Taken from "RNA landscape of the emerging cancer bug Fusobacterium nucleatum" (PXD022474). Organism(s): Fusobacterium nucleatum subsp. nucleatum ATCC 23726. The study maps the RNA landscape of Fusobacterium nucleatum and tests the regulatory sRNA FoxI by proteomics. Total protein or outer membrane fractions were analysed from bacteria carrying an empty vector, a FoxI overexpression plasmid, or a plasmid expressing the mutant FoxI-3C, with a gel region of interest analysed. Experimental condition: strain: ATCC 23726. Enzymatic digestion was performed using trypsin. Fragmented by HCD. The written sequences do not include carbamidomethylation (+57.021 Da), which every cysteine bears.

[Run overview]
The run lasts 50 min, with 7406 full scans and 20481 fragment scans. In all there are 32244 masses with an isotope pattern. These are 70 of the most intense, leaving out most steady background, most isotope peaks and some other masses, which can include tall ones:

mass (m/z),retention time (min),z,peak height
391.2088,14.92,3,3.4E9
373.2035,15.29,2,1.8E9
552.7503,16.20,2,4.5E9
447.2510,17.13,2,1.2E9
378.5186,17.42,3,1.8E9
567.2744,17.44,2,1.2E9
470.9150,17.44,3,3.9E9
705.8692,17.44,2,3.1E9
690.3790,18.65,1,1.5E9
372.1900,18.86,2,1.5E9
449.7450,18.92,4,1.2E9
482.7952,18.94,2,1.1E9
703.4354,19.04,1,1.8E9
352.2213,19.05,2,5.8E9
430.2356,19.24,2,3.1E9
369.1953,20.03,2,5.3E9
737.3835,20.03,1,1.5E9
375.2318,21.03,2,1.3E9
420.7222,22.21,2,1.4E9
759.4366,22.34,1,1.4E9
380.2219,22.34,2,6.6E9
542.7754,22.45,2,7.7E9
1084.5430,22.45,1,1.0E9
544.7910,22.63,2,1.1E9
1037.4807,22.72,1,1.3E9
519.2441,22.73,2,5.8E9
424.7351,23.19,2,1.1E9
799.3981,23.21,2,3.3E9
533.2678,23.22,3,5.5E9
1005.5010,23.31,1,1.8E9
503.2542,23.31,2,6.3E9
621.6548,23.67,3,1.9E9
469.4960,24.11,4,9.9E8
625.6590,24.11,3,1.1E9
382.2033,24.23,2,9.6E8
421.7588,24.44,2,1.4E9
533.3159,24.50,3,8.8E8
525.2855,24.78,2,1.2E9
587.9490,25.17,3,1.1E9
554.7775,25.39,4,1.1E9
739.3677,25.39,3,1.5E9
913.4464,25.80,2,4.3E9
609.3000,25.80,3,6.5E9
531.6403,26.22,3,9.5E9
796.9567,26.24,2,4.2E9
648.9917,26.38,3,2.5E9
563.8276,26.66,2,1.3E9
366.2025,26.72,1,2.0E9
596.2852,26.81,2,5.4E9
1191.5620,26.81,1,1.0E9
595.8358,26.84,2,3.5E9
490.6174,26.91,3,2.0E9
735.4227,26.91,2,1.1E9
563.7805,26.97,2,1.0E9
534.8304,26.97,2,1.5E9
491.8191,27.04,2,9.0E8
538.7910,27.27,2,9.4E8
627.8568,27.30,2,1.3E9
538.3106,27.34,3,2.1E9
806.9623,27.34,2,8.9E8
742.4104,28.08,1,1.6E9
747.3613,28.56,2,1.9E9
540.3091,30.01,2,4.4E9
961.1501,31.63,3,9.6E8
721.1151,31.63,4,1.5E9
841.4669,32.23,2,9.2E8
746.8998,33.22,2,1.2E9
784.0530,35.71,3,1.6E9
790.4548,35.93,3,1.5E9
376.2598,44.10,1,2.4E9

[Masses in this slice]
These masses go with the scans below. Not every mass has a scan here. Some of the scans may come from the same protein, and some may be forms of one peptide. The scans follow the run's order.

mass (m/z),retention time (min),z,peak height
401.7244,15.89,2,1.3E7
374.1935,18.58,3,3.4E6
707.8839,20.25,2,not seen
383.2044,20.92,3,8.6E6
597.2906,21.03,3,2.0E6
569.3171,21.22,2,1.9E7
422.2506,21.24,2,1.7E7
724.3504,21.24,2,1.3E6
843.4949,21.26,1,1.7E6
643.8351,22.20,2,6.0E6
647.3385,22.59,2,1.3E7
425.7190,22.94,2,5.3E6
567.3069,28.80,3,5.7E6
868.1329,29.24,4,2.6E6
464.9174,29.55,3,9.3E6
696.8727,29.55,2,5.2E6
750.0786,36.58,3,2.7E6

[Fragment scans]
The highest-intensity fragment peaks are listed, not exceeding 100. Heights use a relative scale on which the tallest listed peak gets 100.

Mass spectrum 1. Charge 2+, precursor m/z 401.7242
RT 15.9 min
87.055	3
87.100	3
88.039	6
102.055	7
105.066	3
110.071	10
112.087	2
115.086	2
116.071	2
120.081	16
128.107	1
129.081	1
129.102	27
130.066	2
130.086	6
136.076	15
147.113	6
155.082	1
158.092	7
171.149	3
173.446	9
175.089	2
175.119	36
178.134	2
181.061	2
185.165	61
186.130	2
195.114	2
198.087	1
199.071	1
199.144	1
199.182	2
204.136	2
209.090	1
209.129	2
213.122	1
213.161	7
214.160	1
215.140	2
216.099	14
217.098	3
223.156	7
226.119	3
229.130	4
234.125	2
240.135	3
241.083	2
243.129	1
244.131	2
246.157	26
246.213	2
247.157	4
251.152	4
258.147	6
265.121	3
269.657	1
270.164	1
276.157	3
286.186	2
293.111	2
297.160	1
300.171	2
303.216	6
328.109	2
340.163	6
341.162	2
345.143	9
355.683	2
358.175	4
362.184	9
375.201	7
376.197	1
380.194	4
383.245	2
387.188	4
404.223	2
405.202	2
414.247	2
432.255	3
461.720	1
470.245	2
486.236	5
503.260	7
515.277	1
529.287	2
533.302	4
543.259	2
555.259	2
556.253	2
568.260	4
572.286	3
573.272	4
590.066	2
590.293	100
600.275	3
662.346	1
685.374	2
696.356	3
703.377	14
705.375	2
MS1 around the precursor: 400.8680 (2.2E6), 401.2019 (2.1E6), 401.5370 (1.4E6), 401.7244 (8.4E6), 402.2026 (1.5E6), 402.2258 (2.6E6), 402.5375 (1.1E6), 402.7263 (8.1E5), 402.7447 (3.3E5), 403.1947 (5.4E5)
Fragment matches: 175.12 is y1 +R, 246.16 is y2 +A, 375.20 is y3 +E, 503.26 is y4 +Q, 590.29 is y5 +S, 703.38 is y6 +I, 213.16 is b2 +VI, 158.09 is y1-NH3, 229.13 is y2-NH3, 358.18 is y3-NH3, 486.24 is y4-NH3, 243.13 is y4-H2O 2+, 572.29 is y5-H2O, 185.17 is a2, 198.09 is internal SQ-H2O, 216.10 is internal SQ, 345.14 is internal SQE, 102.06 is immonium E, 112.09 is immonium R-NH3
Top hit: VISQEAR, very strong, 98%
Protein: Tryptophan synthase beta chain (trpB, D5R9Y6)

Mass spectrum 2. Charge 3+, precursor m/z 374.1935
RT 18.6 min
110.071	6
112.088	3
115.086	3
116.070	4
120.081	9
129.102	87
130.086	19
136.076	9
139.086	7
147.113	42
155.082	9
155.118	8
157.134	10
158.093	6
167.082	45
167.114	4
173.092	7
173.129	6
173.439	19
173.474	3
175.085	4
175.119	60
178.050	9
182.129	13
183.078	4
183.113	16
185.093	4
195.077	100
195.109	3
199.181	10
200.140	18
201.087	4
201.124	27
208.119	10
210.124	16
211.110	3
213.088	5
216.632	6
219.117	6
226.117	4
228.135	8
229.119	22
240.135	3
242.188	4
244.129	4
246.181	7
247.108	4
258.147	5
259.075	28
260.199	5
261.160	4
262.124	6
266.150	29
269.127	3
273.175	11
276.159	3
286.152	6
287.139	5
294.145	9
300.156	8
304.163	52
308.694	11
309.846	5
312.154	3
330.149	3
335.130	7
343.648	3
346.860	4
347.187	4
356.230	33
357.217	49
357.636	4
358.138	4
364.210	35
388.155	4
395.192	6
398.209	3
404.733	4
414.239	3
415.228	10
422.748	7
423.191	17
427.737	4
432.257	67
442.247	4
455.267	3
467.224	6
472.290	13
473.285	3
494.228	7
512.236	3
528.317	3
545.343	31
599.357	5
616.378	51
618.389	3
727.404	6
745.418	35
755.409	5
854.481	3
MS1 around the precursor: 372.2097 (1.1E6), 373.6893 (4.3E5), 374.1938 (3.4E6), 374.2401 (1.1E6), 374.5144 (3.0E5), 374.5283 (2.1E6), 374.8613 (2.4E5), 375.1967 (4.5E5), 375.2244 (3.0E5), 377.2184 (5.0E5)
Fragment matches: 175.12 is y1 +R, 304.16 is y2 +E, 432.26 is y3 +K, 216.63 is y3 2+, 545.34 is y4 +L, 273.18 is y4 2+, 616.38 is y5 +A, 308.69 is y5 2+, 745.42 is y6 +E, 422.75 is y7 2+ +V, 158.09 is y1-NH3, 286.15 is y2-H2O, 415.23 is y3-NH3, 208.12 is y3-NH3 2+, 528.32 is y4-NH3, 599.36 is y5-NH3, 727.40 is y6-H2O, 364.21 is y6-H2O 2+, 213.09 is b2-CH4SO, 259.08 is b2-H2O, 312.15 is b3-CH4SO, 512.24 is b5-CH4SO, 300.16 is internal VEA, 112.09 is immonium R-NH3
Top hit: EM(+15.99)VEALKER, very strong, 99%
Protein: cysteine-S-conjugate beta-lyase (hly, D5RAN2)

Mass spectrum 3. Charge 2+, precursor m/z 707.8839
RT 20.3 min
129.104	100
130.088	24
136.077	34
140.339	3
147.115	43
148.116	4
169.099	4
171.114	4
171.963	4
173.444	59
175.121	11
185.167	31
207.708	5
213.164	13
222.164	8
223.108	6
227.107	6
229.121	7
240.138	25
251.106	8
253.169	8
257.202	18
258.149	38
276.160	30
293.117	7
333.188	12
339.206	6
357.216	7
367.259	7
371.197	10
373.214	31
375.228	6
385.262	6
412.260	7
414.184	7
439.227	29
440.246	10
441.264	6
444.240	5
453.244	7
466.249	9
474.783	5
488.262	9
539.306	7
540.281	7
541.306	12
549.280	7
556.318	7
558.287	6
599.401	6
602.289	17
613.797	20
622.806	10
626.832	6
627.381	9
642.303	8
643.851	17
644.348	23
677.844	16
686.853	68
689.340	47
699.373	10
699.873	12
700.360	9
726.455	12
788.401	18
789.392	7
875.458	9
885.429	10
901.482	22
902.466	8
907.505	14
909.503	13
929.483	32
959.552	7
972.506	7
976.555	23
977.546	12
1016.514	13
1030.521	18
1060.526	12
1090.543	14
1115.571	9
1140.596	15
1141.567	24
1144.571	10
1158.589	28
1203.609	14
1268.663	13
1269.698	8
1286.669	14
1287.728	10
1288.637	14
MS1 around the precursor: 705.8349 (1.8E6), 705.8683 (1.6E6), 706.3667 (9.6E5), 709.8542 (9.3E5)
Fragment matches: 147.12 is y1 +K, 276.16 is y2 +E, 439.23 is y3 +Y, 602.29 is y4 +Y, 788.40 is y6 +VS, 901.48 is y7 +L, 1030.52 is y8 +E, 1158.59 is y9 +Q, 1286.67 is y10 +K, 643.85 is y10 2+, 257.20 is b2 +KK, 385.26 is b3 +Q, 627.38 is b5 +EL, 726.46 is b6 +V, 976.56 is b8 +SY, 1268.66 is b10 +YE, 129.10 is y1-H2O, 130.09 is y1-NH3, 258.15 is y2-H2O, 1141.57 is y9-NH3, 699.37 is prec-NH3 2+, 371.20 is internal QEL, 136.08 is immonium Y, 148.12 is y1 13C, 644.35 is y10 2+ 13C, 699.87 is prec-NH3 2+ 13C
Top hit: KKQELVSYYEK, very strong, 99%
Protein: DegT/DnrJ/EryC1/StrS aminotransferase family protein (HMPREF0397_1958, D5RFH3)

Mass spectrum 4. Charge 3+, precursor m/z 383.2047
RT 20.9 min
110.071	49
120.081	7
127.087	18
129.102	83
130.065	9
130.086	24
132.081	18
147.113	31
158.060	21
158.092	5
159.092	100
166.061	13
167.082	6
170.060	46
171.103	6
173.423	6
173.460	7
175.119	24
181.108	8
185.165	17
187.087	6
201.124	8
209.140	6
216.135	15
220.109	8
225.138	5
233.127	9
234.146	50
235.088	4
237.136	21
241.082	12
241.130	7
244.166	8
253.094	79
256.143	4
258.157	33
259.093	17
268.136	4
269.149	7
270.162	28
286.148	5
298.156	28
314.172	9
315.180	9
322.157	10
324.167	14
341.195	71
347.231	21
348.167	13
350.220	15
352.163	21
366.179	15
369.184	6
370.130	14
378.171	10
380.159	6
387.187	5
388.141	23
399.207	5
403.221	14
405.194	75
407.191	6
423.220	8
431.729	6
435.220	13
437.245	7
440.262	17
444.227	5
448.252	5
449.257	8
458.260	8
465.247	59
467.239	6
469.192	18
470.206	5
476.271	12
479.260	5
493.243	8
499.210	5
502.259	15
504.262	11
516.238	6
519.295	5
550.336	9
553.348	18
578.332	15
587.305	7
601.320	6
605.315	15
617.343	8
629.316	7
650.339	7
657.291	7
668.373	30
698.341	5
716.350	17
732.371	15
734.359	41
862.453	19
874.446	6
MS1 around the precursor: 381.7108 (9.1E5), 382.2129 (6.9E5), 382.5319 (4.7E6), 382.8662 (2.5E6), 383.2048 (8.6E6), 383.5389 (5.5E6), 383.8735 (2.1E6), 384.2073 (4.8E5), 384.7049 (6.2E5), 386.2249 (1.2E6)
Fragment matches: 147.11 is y1 +K, 234.15 is y2 +S, 347.23 is y3 +L, 476.27 is y4 +E, 605.32 is y5 +E, 734.36 is y6 +E, 862.45 is y7 +K, 431.73 is y7 2+, 129.10 is y1-H2O, 130.09 is y1-NH3, 216.14 is y2-H2O, 458.26 is y4-H2O, 587.31 is y5-H2O, 716.35 is y6-H2O, 423.22 is y7-NH3 2+, 258.16 is a2, 387.19 is internal KEE, 444.23 is internal WKE, 159.09 is immonium W
Top hit: VWKEEELSK, very strong, 99%
Protein: cysteine-S-conjugate beta-lyase (hly, D5RAN2)

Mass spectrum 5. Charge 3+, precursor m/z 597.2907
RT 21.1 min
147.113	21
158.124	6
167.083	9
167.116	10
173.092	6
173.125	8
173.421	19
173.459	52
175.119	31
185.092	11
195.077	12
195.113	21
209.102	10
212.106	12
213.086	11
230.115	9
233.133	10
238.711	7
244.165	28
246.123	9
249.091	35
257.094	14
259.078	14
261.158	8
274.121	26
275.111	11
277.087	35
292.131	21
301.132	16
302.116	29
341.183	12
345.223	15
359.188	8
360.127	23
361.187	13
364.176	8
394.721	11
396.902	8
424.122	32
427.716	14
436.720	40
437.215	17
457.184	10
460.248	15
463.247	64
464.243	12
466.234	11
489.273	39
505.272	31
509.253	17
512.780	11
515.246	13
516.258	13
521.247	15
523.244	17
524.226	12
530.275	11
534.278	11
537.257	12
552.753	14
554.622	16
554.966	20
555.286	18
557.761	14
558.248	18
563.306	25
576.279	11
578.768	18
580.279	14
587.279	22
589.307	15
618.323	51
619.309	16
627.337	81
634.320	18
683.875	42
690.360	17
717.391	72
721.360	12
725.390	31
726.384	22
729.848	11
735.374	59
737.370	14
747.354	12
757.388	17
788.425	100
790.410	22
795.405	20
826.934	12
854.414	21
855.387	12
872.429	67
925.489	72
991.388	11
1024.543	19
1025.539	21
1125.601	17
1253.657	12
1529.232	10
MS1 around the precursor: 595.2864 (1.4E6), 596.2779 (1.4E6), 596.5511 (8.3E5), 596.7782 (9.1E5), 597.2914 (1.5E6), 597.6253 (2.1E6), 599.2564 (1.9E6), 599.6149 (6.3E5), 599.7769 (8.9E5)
Fragment matches: 175.12 is y1 +R, 361.19 is y3 +GE, 489.27 is y4 +K, 618.32 is y5 +E, 717.39 is y6 +V, 788.43 is y7 +A, 394.72 is y7 2+, 925.49 is y8 +H, 463.25 is y8 2+, 1024.54 is y9 +V, 512.78 is y9 2+, 1125.60 is y10 +T, 563.31 is y10 2+, 1253.66 is y12 +GA, 627.34 is y12 2+, 683.88 is y13 2+ +L, 757.39 is y14 2+ +M(+15.99), 277.09 is b2 +M(+15.99)E, 424.12 is b3 +M(+15.99), 213.09 is b2-CH4SO, 259.08 is b2-H2O, 249.09 is a2, 230.12 is internal GAT, 437.22 is internal HAVE, 1025.54 is y9 13C
Top hit: M(+15.99)EM(+15.99)LGATVHAVEKGER, very strong, 99%
Protein: Tryptophan synthase beta chain (trpB, D5R9Y6)

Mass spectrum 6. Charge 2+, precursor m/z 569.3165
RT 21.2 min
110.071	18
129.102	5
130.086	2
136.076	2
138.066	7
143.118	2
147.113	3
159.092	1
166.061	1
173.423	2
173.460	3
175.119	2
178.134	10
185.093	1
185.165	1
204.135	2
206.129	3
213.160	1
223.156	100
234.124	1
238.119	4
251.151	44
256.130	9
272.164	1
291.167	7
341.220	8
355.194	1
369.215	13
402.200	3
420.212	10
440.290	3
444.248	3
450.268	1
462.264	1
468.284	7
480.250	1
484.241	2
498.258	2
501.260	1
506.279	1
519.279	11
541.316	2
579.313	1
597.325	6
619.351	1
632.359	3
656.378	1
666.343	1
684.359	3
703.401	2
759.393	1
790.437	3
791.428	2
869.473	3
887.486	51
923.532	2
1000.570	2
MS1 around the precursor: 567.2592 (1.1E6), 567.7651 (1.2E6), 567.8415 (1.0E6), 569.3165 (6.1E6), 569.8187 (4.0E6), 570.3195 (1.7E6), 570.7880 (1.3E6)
Fragment matches: 147.11 is y1 +K, 204.14 is y2 +G, 291.17 is y3 +S, 420.21 is y4 +E, 519.28 is y5 +V, 632.36 is y6 +I, 703.40 is y7 +A, 790.44 is y8 +S, 887.49 is y9 +P, 444.25 is y9 2+, 1000.57 is y10 +I, 251.15 is b2 +HI, 506.28 is b5 +PSA, 619.35 is b6 +I, 129.10 is y1-H2O, 130.09 is y1-NH3, 402.20 is y4-H2O, 869.47 is y9-H2O, 223.16 is a2, 185.09 is internal PS, 185.17 is internal IV-CO, 213.16 is internal IV, 238.12 is internal PSA-H2O, 256.13 is internal PSA, 369.22 is internal IPSA, 468.28 is internal PSAIV, 597.33 is internal PSAIVE, 110.07 is immonium H
Top hit: HIPSAIVESGK, very strong, 99%
Protein: cysteine-S-conjugate beta-lyase (hly, D5RAN2)

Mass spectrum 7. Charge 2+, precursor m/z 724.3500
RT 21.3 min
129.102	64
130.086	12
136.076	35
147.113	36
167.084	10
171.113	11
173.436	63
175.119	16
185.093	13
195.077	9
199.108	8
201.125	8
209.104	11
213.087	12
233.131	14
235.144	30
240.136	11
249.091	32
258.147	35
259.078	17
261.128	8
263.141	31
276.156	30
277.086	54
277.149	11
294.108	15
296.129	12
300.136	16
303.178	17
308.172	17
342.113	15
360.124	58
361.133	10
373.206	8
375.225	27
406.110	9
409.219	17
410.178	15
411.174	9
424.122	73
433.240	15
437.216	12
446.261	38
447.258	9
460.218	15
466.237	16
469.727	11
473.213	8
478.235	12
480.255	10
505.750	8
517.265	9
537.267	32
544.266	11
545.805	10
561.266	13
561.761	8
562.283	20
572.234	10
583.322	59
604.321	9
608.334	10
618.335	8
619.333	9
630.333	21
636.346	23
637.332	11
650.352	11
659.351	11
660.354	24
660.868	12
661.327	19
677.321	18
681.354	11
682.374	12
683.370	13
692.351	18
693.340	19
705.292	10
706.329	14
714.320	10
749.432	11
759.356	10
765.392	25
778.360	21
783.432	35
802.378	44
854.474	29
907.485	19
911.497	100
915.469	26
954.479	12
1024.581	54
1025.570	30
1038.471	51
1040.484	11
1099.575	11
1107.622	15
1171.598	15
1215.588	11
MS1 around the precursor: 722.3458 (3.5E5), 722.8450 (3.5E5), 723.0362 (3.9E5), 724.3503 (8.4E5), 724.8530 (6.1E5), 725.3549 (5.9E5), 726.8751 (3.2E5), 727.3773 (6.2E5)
Against scan 5, this peptide measures about 342.16 Da lighter. Shared peaks include scan 5's b2 and b3. Shifted by that mass: that scan's y4 to 147.11 (y1 here), y5 to 276.16 (y2 here), y6 to 375.23 (y3 here), y7 to 446.26 (y4 here), y8 to 583.32 (y5 here).
Fragment matches: 147.11 is y1 +K, 276.16 is y2 +E, 375.23 is y3 +V, 446.26 is y4 +A, 583.32 is y5 +H, 783.43 is y7 +TV, 854.47 is y8 +A, 911.50 is y9 +G, 1024.58 is y10 +L, 277.09 is b2 +M(+15.99)E, 424.12 is b3 +M(+15.99), 129.10 is y1-H2O, 130.09 is y1-NH3, 258.15 is y2-H2O, 1107.62 is y11-CH4SO, 213.09 is b2-CH4SO, 259.08 is b2-H2O, 360.12 is b3-CH4SO, 406.11 is b3-H2O, 249.09 is a2, 692.35 is prec-CH4SO 2+, 308.17 is internal VHA, 409.22 is internal ATVH, 437.22 is internal HAVE
Top hit: M(+15.99)EM(+15.99)LGATVHAVEK, very strong, 99%
Protein: Tryptophan synthase beta chain (trpB, D5R9Y6)
Probable second peptide in the scan: YVM(+15.99)PYTDETGQK (2+, m/z 724.33): 263.14 is b2, 410.18 is b3, 433.24 is y4, 562.28 is y5, 778.36 is y7, 1038.47 is y9

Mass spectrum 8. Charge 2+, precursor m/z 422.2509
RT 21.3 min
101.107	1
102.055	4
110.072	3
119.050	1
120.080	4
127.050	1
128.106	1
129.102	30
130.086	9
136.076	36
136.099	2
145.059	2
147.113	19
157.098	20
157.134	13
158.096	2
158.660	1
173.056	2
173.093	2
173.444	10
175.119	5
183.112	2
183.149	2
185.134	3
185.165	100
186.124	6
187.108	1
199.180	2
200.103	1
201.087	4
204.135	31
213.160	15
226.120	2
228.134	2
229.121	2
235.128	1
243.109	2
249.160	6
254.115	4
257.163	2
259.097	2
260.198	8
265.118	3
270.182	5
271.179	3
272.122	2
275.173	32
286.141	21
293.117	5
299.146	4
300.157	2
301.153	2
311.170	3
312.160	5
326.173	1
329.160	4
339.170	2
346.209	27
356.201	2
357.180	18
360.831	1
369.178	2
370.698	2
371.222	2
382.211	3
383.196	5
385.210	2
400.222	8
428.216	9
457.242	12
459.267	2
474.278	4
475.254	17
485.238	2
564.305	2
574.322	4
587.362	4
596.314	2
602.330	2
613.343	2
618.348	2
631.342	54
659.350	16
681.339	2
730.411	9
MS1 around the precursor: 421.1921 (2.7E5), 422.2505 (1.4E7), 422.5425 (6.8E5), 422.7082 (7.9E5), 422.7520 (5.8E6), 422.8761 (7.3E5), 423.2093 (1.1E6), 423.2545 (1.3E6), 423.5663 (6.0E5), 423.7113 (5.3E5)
Fragment matches: 147.11 is y1 +K, 204.14 is y2 +G, 275.17 is y3 +A, 346.21 is y4 +A, 475.25 is y5 +E, 574.32 is y6 +V, 631.34 is y7 +G, 730.41 is y8 +V, 213.16 is b2 +LV, 270.18 is b3 +G, 129.10 is y1-H2O, 130.09 is y1-NH3, 186.12 is y2-H2O, 187.11 is y2-NH3, 257.16 is y3-H2O, 457.24 is y5-H2O, 229.12 is y5-H2O 2+, 185.17 is a2, 157.10 is internal VG, 173.09 is internal EA-CO, 200.10 is internal AAG, 201.09 is internal EA, 254.12 is internal EAA-H2O, 272.12 is internal EAA, 286.14 is internal GVE, 300.16 is internal VEA, 357.18 is internal GVEA, 385.21 is internal VGVE, 101.11 is immonium K, 102.06 is immonium E
Top hit: LVGVEAAGK, very strong, 99%
Protein: Tryptophan synthase beta chain (trpB, D5R9Y6)

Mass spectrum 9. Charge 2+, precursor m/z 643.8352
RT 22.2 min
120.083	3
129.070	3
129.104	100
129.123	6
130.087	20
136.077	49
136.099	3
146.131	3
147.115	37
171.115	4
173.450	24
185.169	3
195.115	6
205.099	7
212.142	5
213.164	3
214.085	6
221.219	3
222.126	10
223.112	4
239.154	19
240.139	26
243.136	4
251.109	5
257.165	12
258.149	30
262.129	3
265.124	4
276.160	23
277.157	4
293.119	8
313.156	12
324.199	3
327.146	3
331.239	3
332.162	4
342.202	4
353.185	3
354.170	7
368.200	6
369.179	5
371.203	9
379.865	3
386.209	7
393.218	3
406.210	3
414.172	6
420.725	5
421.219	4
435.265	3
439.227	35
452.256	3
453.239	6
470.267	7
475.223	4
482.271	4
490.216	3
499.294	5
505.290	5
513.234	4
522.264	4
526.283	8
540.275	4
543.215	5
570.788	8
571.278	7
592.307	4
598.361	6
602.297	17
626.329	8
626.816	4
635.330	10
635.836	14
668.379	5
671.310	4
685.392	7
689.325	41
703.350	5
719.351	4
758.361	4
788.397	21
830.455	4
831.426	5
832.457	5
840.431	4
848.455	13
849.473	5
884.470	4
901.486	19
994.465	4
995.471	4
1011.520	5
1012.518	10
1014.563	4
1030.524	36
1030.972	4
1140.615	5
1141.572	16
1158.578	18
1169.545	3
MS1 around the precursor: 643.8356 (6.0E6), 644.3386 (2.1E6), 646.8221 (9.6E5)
Against scan 3, this peptide measures about 128.10 Da lighter. Shared peaks include that scan's y1, y2, y3, y4, y6, y7, y8 and y9. Moved by the same mass: scan 3's b3 to 257.17 (b2 here), b5 to 499.29 (b4 here), b6 to 598.36 (b5 here), b8 to 848.46 (b7 here).
Fragment matches: 147.12 is y1 +K, 276.16 is y2 +E, 439.23 is y3 +Y, 602.30 is y4 +Y, 689.33 is y5 +S, 788.40 is y6 +V, 901.49 is y7 +L, 1030.52 is y8 +E, 1158.58 is y9 +Q, 257.17 is b2 +KQ, 386.21 is b3 +E, 499.29 is b4 +L, 598.36 is b5 +V, 685.39 is b6 +S, 848.46 is b7 +Y, 1011.52 is b8 +Y, 570.79 is b9 2+ +E, 129.10 is y1-H2O, 130.09 is y1-NH3, 258.15 is y2-H2O, 421.22 is y3-H2O, 671.31 is y5-H2O, 1012.52 is y8-H2O, 1141.57 is y9-NH3, 571.28 is y9-NH3 2+, 239.15 is b2-H2O, 240.14 is b2-NH3, 368.20 is b3-H2O, 369.18 is b3-NH3, 482.27 is b4-NH3, 668.38 is b6-NH3, 830.46 is b7-H2O, 831.43 is b7-NH3, 635.33 is prec-NH3 2+, 185.17 is internal LV-CO, 213.16 is internal LV, 243.14 is internal EL, 265.12 is internal YE-CO, 293.12 is internal YE, 414.17 is internal SYY, 470.27 is internal QELV, 543.22 is internal SYYE, 136.08 is immonium Y, 635.84 is prec-NH3 2+ 13C
Top hit: KQELVSYYEK, very strong, 99%
Protein: DegT/DnrJ/EryC1/StrS aminotransferase family protein (HMPREF0397_1958, D5RFH3)

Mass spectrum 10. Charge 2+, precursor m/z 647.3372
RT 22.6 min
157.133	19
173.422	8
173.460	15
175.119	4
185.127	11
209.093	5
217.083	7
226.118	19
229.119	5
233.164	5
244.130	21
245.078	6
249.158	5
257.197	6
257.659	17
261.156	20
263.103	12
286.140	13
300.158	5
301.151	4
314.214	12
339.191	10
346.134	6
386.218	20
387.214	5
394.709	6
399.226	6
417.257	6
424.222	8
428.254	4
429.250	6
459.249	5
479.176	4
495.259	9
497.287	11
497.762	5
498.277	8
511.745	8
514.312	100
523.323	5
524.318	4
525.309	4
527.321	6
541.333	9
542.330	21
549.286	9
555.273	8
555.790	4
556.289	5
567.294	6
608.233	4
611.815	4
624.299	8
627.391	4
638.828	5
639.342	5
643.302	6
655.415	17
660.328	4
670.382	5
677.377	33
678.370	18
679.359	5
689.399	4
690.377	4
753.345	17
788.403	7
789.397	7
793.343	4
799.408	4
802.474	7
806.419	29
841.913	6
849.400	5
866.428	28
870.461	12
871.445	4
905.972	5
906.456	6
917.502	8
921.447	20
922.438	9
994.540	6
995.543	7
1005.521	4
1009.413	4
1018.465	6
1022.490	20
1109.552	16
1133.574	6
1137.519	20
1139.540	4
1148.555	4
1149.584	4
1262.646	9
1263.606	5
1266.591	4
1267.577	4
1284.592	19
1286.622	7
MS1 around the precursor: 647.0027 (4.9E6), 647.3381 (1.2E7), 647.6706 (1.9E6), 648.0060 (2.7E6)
Fragment matches: 261.16 is y2 +NK, 424.22 is y3 +Y, 495.26 is y4 +A, 624.30 is y5 +E, 753.35 is y6 +E, 866.43 is y7 +L, 994.54 is y8 +K, 497.76 is y8 2+, 1109.55 is y9 +D, 555.27 is y9 2+, 611.82 is y10 2+ +L, 185.13 is b2 +AL, 300.16 is b3 +D, 428.25 is b4 +K, 541.33 is b5 +L, 670.38 is b6 +E, 799.41 is b7 +E, 870.46 is b8 +A, 244.13 is y2-NH3, 849.40 is y7-NH3, 523.32 is b5-H2O, 157.13 is a2, 638.83 is prec-NH3 2+, 995.54 is y8 13C
Top hit: ALDKLEEAYNK, very strong, 99%
Protein: Tryptophan synthase beta chain (trpB, D5R9Y6)

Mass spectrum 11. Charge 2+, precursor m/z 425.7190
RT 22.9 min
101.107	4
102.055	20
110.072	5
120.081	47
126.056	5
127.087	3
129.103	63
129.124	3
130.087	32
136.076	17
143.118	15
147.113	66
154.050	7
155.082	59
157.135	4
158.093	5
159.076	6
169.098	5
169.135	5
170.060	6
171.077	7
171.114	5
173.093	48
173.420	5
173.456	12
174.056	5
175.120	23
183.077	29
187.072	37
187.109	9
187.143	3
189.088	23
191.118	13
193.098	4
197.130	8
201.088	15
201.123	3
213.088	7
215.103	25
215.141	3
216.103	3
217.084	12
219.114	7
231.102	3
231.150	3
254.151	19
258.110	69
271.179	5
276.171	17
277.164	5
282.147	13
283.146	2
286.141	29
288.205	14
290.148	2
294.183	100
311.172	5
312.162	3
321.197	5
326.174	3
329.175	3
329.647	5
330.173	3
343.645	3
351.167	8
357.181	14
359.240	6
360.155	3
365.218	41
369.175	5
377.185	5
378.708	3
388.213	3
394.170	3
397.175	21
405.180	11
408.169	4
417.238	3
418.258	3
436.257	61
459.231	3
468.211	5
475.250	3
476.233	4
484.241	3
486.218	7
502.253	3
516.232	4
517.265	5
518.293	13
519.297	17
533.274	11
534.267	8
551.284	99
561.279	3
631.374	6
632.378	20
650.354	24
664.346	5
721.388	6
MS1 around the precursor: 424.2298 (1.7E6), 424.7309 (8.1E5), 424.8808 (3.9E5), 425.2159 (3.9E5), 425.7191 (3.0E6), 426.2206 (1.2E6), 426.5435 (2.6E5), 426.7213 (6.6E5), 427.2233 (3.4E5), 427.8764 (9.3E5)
Fragment matches: 147.11 is y1 +K, 294.18 is y2 +F, 365.22 is y3 +A, 436.26 is y4 +A, 551.28 is y5 +D, 650.35 is y6 +V, 721.39 is y7 +A, 201.09 is b2 +EA, 486.22 is b5 +VDA, 129.10 is y1-H2O, 130.09 is y1-NH3, 276.17 is y2-H2O, 533.27 is y5-H2O, 183.08 is b2-H2O, 282.15 is b3-H2O, 397.18 is b4-H2O, 468.21 is b5-H2O, 102.06 is a1, 173.09 is a2, 143.12 is internal AV-CO, 159.08 is internal DA-CO, 171.11 is internal AV, 187.07 is internal DA, 187.11 is internal VD-CO, 191.12 is internal AF-CO, 215.10 is internal VD, 219.11 is internal AF, 258.11 is internal DAA, 286.14 is internal AVD, 405.18 is internal DAAF, 101.11 is immonium K, 120.08 is immonium F
Top hit: EAVDAAFK, very strong, 99%
Protein: Tryptophan synthase beta chain (trpB, D5R9Y6)

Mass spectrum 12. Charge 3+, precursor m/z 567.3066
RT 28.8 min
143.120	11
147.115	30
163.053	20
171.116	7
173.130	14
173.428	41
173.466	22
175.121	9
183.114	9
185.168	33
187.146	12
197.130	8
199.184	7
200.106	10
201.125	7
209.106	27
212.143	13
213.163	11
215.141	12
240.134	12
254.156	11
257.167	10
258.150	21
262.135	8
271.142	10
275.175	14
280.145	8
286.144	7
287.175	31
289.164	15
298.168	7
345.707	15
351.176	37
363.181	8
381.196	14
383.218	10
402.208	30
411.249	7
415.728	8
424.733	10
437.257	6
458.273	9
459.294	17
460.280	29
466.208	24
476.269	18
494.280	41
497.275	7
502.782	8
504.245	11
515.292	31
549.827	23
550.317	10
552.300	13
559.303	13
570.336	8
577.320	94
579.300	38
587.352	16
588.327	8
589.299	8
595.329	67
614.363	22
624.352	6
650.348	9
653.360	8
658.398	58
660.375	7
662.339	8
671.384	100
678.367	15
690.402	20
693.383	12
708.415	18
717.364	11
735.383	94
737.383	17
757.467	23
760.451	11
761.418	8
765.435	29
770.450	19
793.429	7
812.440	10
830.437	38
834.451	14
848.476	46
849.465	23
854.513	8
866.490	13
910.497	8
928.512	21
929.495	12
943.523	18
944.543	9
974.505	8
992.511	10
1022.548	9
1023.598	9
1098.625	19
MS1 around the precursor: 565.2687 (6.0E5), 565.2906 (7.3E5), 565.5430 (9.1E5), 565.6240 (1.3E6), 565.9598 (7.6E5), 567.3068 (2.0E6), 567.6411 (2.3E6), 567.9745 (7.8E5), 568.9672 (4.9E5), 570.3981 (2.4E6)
Fragment matches: 147.12 is y1 +K, 351.18 is y3 +GM(+15.99), 466.21 is y4 +D, 678.37 is y6 +VL, 735.38 is y7 +G, 834.45 is y8 +V, 660.38 is y13 2+, 209.11 is b2 +HA, 280.15 is b3 +A, 381.20 is b4 +T, 494.28 is b5 +L, 595.33 is b6 +T, 298.17 is b6 2+, 708.42 is b7 +L, 765.44 is b8 +G, 383.22 is b8 2+, 866.49 is b9 +T, 287.18 is y3-CH4SO, 515.29 is y5-CH4SO, 614.36 is y6-CH4SO, 671.38 is y7-CH4SO, 717.36 is y7-H2O, 770.45 is y8-CH4SO, 974.51 is y10-H2O, 262.14 is b3-H2O, 363.18 is b4-H2O, 476.27 is b5-H2O, 577.32 is b6-H2O, 289.16 is b6-H2O 2+, 690.40 is b7-H2O, 345.71 is b7-H2O 2+, 848.48 is b9-H2O, 502.78 is b11-H2O 2+, 258.15 is internal GTV, 286.14 is internal LDG
Top hit: HAATLTLGTVGVLDGM(+15.99)K, weak, 50% / HAATLTLGTVGVIDGM(+15.99)K, weak, 50%
Protein: Tryptophan synthase beta chain (trpB, D5R9Y6)

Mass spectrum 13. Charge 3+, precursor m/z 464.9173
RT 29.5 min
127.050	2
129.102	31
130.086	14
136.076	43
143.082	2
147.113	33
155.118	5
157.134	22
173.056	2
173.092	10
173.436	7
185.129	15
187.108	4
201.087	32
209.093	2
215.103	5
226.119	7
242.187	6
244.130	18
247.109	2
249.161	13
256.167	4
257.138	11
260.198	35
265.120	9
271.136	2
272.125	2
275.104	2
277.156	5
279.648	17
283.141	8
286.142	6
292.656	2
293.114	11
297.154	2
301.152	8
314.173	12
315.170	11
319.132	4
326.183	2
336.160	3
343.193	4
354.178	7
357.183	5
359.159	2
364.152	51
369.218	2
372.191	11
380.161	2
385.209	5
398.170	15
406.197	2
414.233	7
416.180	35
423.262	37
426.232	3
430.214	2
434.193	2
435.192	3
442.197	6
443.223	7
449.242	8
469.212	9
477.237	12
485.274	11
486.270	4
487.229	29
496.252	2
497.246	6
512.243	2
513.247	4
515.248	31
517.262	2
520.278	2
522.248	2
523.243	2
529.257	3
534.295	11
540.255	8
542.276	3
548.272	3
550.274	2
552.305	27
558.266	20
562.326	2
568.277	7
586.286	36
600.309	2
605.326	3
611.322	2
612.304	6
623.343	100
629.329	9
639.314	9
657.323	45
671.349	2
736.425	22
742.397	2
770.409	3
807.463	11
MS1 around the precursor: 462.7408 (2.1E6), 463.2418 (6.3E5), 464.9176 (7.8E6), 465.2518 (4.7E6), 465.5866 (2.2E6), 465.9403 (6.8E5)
Fragment matches: 147.11 is y1 +K, 260.20 is y2 +L, 423.26 is y3 +Y, 552.31 is y4 +E, 623.34 is y5 +A, 736.43 is y6 +I, 807.46 is y7 +A, 173.06 is b2 +GD, 301.15 is b3 +K, 416.18 is b4 +D, 515.25 is b5 +V, 586.29 is b6 +A, 657.32 is b7 +A, 770.41 is b8 +I, 129.10 is y1-H2O, 130.09 is y1-NH3, 242.19 is y2-H2O, 534.30 is y4-H2O, 605.33 is y5-H2O, 283.14 is b3-H2O, 398.17 is b4-H2O, 568.28 is b6-H2O, 639.31 is b7-H2O, 477.24 is b10-NH3 2+, 629.33 is a7, 143.08 is internal AA, 157.13 is internal AI-CO, 173.09 is internal AE-CO, 185.13 is internal AI, 187.11 is internal DV-CO, 201.09 is internal AE, 215.10 is internal DV, 244.13 is internal DK, 249.16 is internal YL-CO, 256.17 is internal AAI, 265.12 is internal EY-CO, 275.10 is internal EY-H2O, 277.16 is internal YL, 286.14 is internal DVA, 293.11 is internal EY, 314.17 is internal IAE, 359.16 is internal DKD, 364.15 is internal AEY, 385.21 is internal AIAE, 406.20 is internal EYL, 136.08 is immonium Y
Top hit: GDKDVAAIAEYLK, very strong, 99%
Protein: Tryptophan synthase beta chain (trpB, D5R9Y6)

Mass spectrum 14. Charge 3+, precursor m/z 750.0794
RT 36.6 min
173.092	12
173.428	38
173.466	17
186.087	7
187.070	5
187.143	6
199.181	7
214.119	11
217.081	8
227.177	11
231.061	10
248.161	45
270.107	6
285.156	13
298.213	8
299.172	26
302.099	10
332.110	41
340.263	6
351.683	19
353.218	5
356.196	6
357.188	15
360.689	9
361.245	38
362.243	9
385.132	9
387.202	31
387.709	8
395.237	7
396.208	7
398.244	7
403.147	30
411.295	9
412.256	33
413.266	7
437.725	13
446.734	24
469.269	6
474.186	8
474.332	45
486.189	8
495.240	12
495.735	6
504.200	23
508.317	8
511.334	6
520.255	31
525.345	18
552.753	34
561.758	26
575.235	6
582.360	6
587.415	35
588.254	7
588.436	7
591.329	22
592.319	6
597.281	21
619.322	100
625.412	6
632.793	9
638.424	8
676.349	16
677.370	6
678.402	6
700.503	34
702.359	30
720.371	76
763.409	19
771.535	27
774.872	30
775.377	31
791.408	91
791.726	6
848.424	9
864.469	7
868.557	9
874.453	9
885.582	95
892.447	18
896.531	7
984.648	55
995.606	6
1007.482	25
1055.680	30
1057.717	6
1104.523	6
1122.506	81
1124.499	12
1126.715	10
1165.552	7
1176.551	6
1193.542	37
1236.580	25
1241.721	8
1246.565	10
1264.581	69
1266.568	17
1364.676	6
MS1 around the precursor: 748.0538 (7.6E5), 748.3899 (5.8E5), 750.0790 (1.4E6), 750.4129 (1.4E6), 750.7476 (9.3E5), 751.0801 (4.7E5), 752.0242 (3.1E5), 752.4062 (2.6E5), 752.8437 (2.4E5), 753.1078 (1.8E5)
Fragment matches: 248.16 is y2 +TK, 361.25 is y3 +L, 474.33 is y4 +L, 587.42 is y5 +L, 700.50 is y6 +L, 771.54 is y7 +A, 885.58 is y8 +N, 984.65 is y9 +V, 1055.68 is y10 +A, 1126.72 is y11 +A, 357.19 is b3 +RAE, 520.26 is b4 +Y, 619.32 is b5 +V, 720.37 is b6 +T, 360.69 is b6 2+, 791.41 is b7 +A, 396.21 is b7 2+, 892.45 is b8 +T, 446.73 is b8 2+, 1007.48 is b9 +D, 1122.51 is b10 +D, 561.76 is b10 2+, 1193.54 is b11 +A, 597.28 is b11 2+, 1264.58 is b12 +A, 632.79 is b12 2+, 774.87 is b15 2+ +VNA, 868.56 is y8-NH3, 702.36 is b6-H2O, 351.68 is b6-H2O 2+, 387.20 is b7-H2O 2+, 874.45 is b8-H2O, 437.73 is b8-H2O 2+, 495.24 is b9-H2O 2+, 495.74 is b9-NH3 2+, 552.75 is b10-H2O 2+, 1246.57 is b12-H2O, 591.33 is a5, 763.41 is a7, 1165.55 is a11, 173.09 is internal TA, 186.09 is internal NA, 187.07 is internal DA, 199.18 is internal LL-CO, 214.12 is internal VN, 217.08 is internal TD, 227.18 is internal LL, 231.06 is internal DD, 285.16 is internal AVN, 298.21 is internal ALL, 299.17 is internal NAL, 302.10 is internal DDA, 332.11 is internal TDD, 340.26 is internal LLL, 356.20 is internal AAVN, 398.24 is internal VNAL, 403.15 is internal ATDD, 411.30 is internal ALLL, 412.26 is internal NALL, 775.38 is b15 2+ 13C
Top hit: RAEYVTATDDAAVNALLLLTK, very strong, 99%
Protein: Tryptophan synthase beta chain (trpB, D5R9Y6)

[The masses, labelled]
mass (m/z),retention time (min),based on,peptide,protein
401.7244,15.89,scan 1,VISQEAR,trpB
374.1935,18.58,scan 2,EM(+15.99)VEALKER,hly
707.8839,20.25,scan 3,KKQELVSYYEK,DegT/DnrJ/EryC1/StrS aminotransferase family protein (D5RFH3)
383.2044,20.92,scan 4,VWKEEELSK,hly
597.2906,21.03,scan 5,M(+15.99)EM(+15.99)LGATVHAVEKGER,trpB
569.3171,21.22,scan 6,HIPSAIVESGK,hly
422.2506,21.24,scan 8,LVGVEAAGK,trpB
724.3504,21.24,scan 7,M(+15.99)EM(+15.99)LGATVHAVEK,trpB
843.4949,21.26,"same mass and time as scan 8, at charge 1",LVGVEAAGK,trpB
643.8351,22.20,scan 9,KQELVSYYEK,DegT/DnrJ/EryC1/StrS aminotransferase family protein (D5RFH3)
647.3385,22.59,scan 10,ALDKLEEAYNK,trpB
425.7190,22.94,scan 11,EAVDAAFK,trpB
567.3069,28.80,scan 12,HAATLTLGTVGVLDGM(+15.99)K (I or L uncertain),trpB
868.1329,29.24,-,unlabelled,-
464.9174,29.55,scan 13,GDKDVAAIAEYLK,trpB
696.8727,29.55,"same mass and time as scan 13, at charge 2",GDKDVAAIAEYLK,trpB
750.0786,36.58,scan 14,RAEYVTATDDAAVNALLLLTK,trpB

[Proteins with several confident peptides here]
- Scans 1, 5, 7, 8, 10, 11, 12, 13 and 14: 9 peptides of Tryptophan synthase beta chain (trpB, D5R9Y6). These scans cover residues 48-58, 174-189, 193-200, 232-238, 277-285, 292-308, 346-366 and 404-416 of its 419 residues.
- Scans 2, 4 and 6: 3 peptides of cysteine-S-conjugate beta-lyase (hly, D5RAN2). These scans cover residues 49-57, 181-189 and 217-227 of its 398 residues.
- Scans 3 and 9: 2 peptides of DegT/DnrJ/EryC1/StrS aminotransferase family protein (HMPREF0397_1958, D5RFH3). These scans cover residues 289-299 of its 409 residues.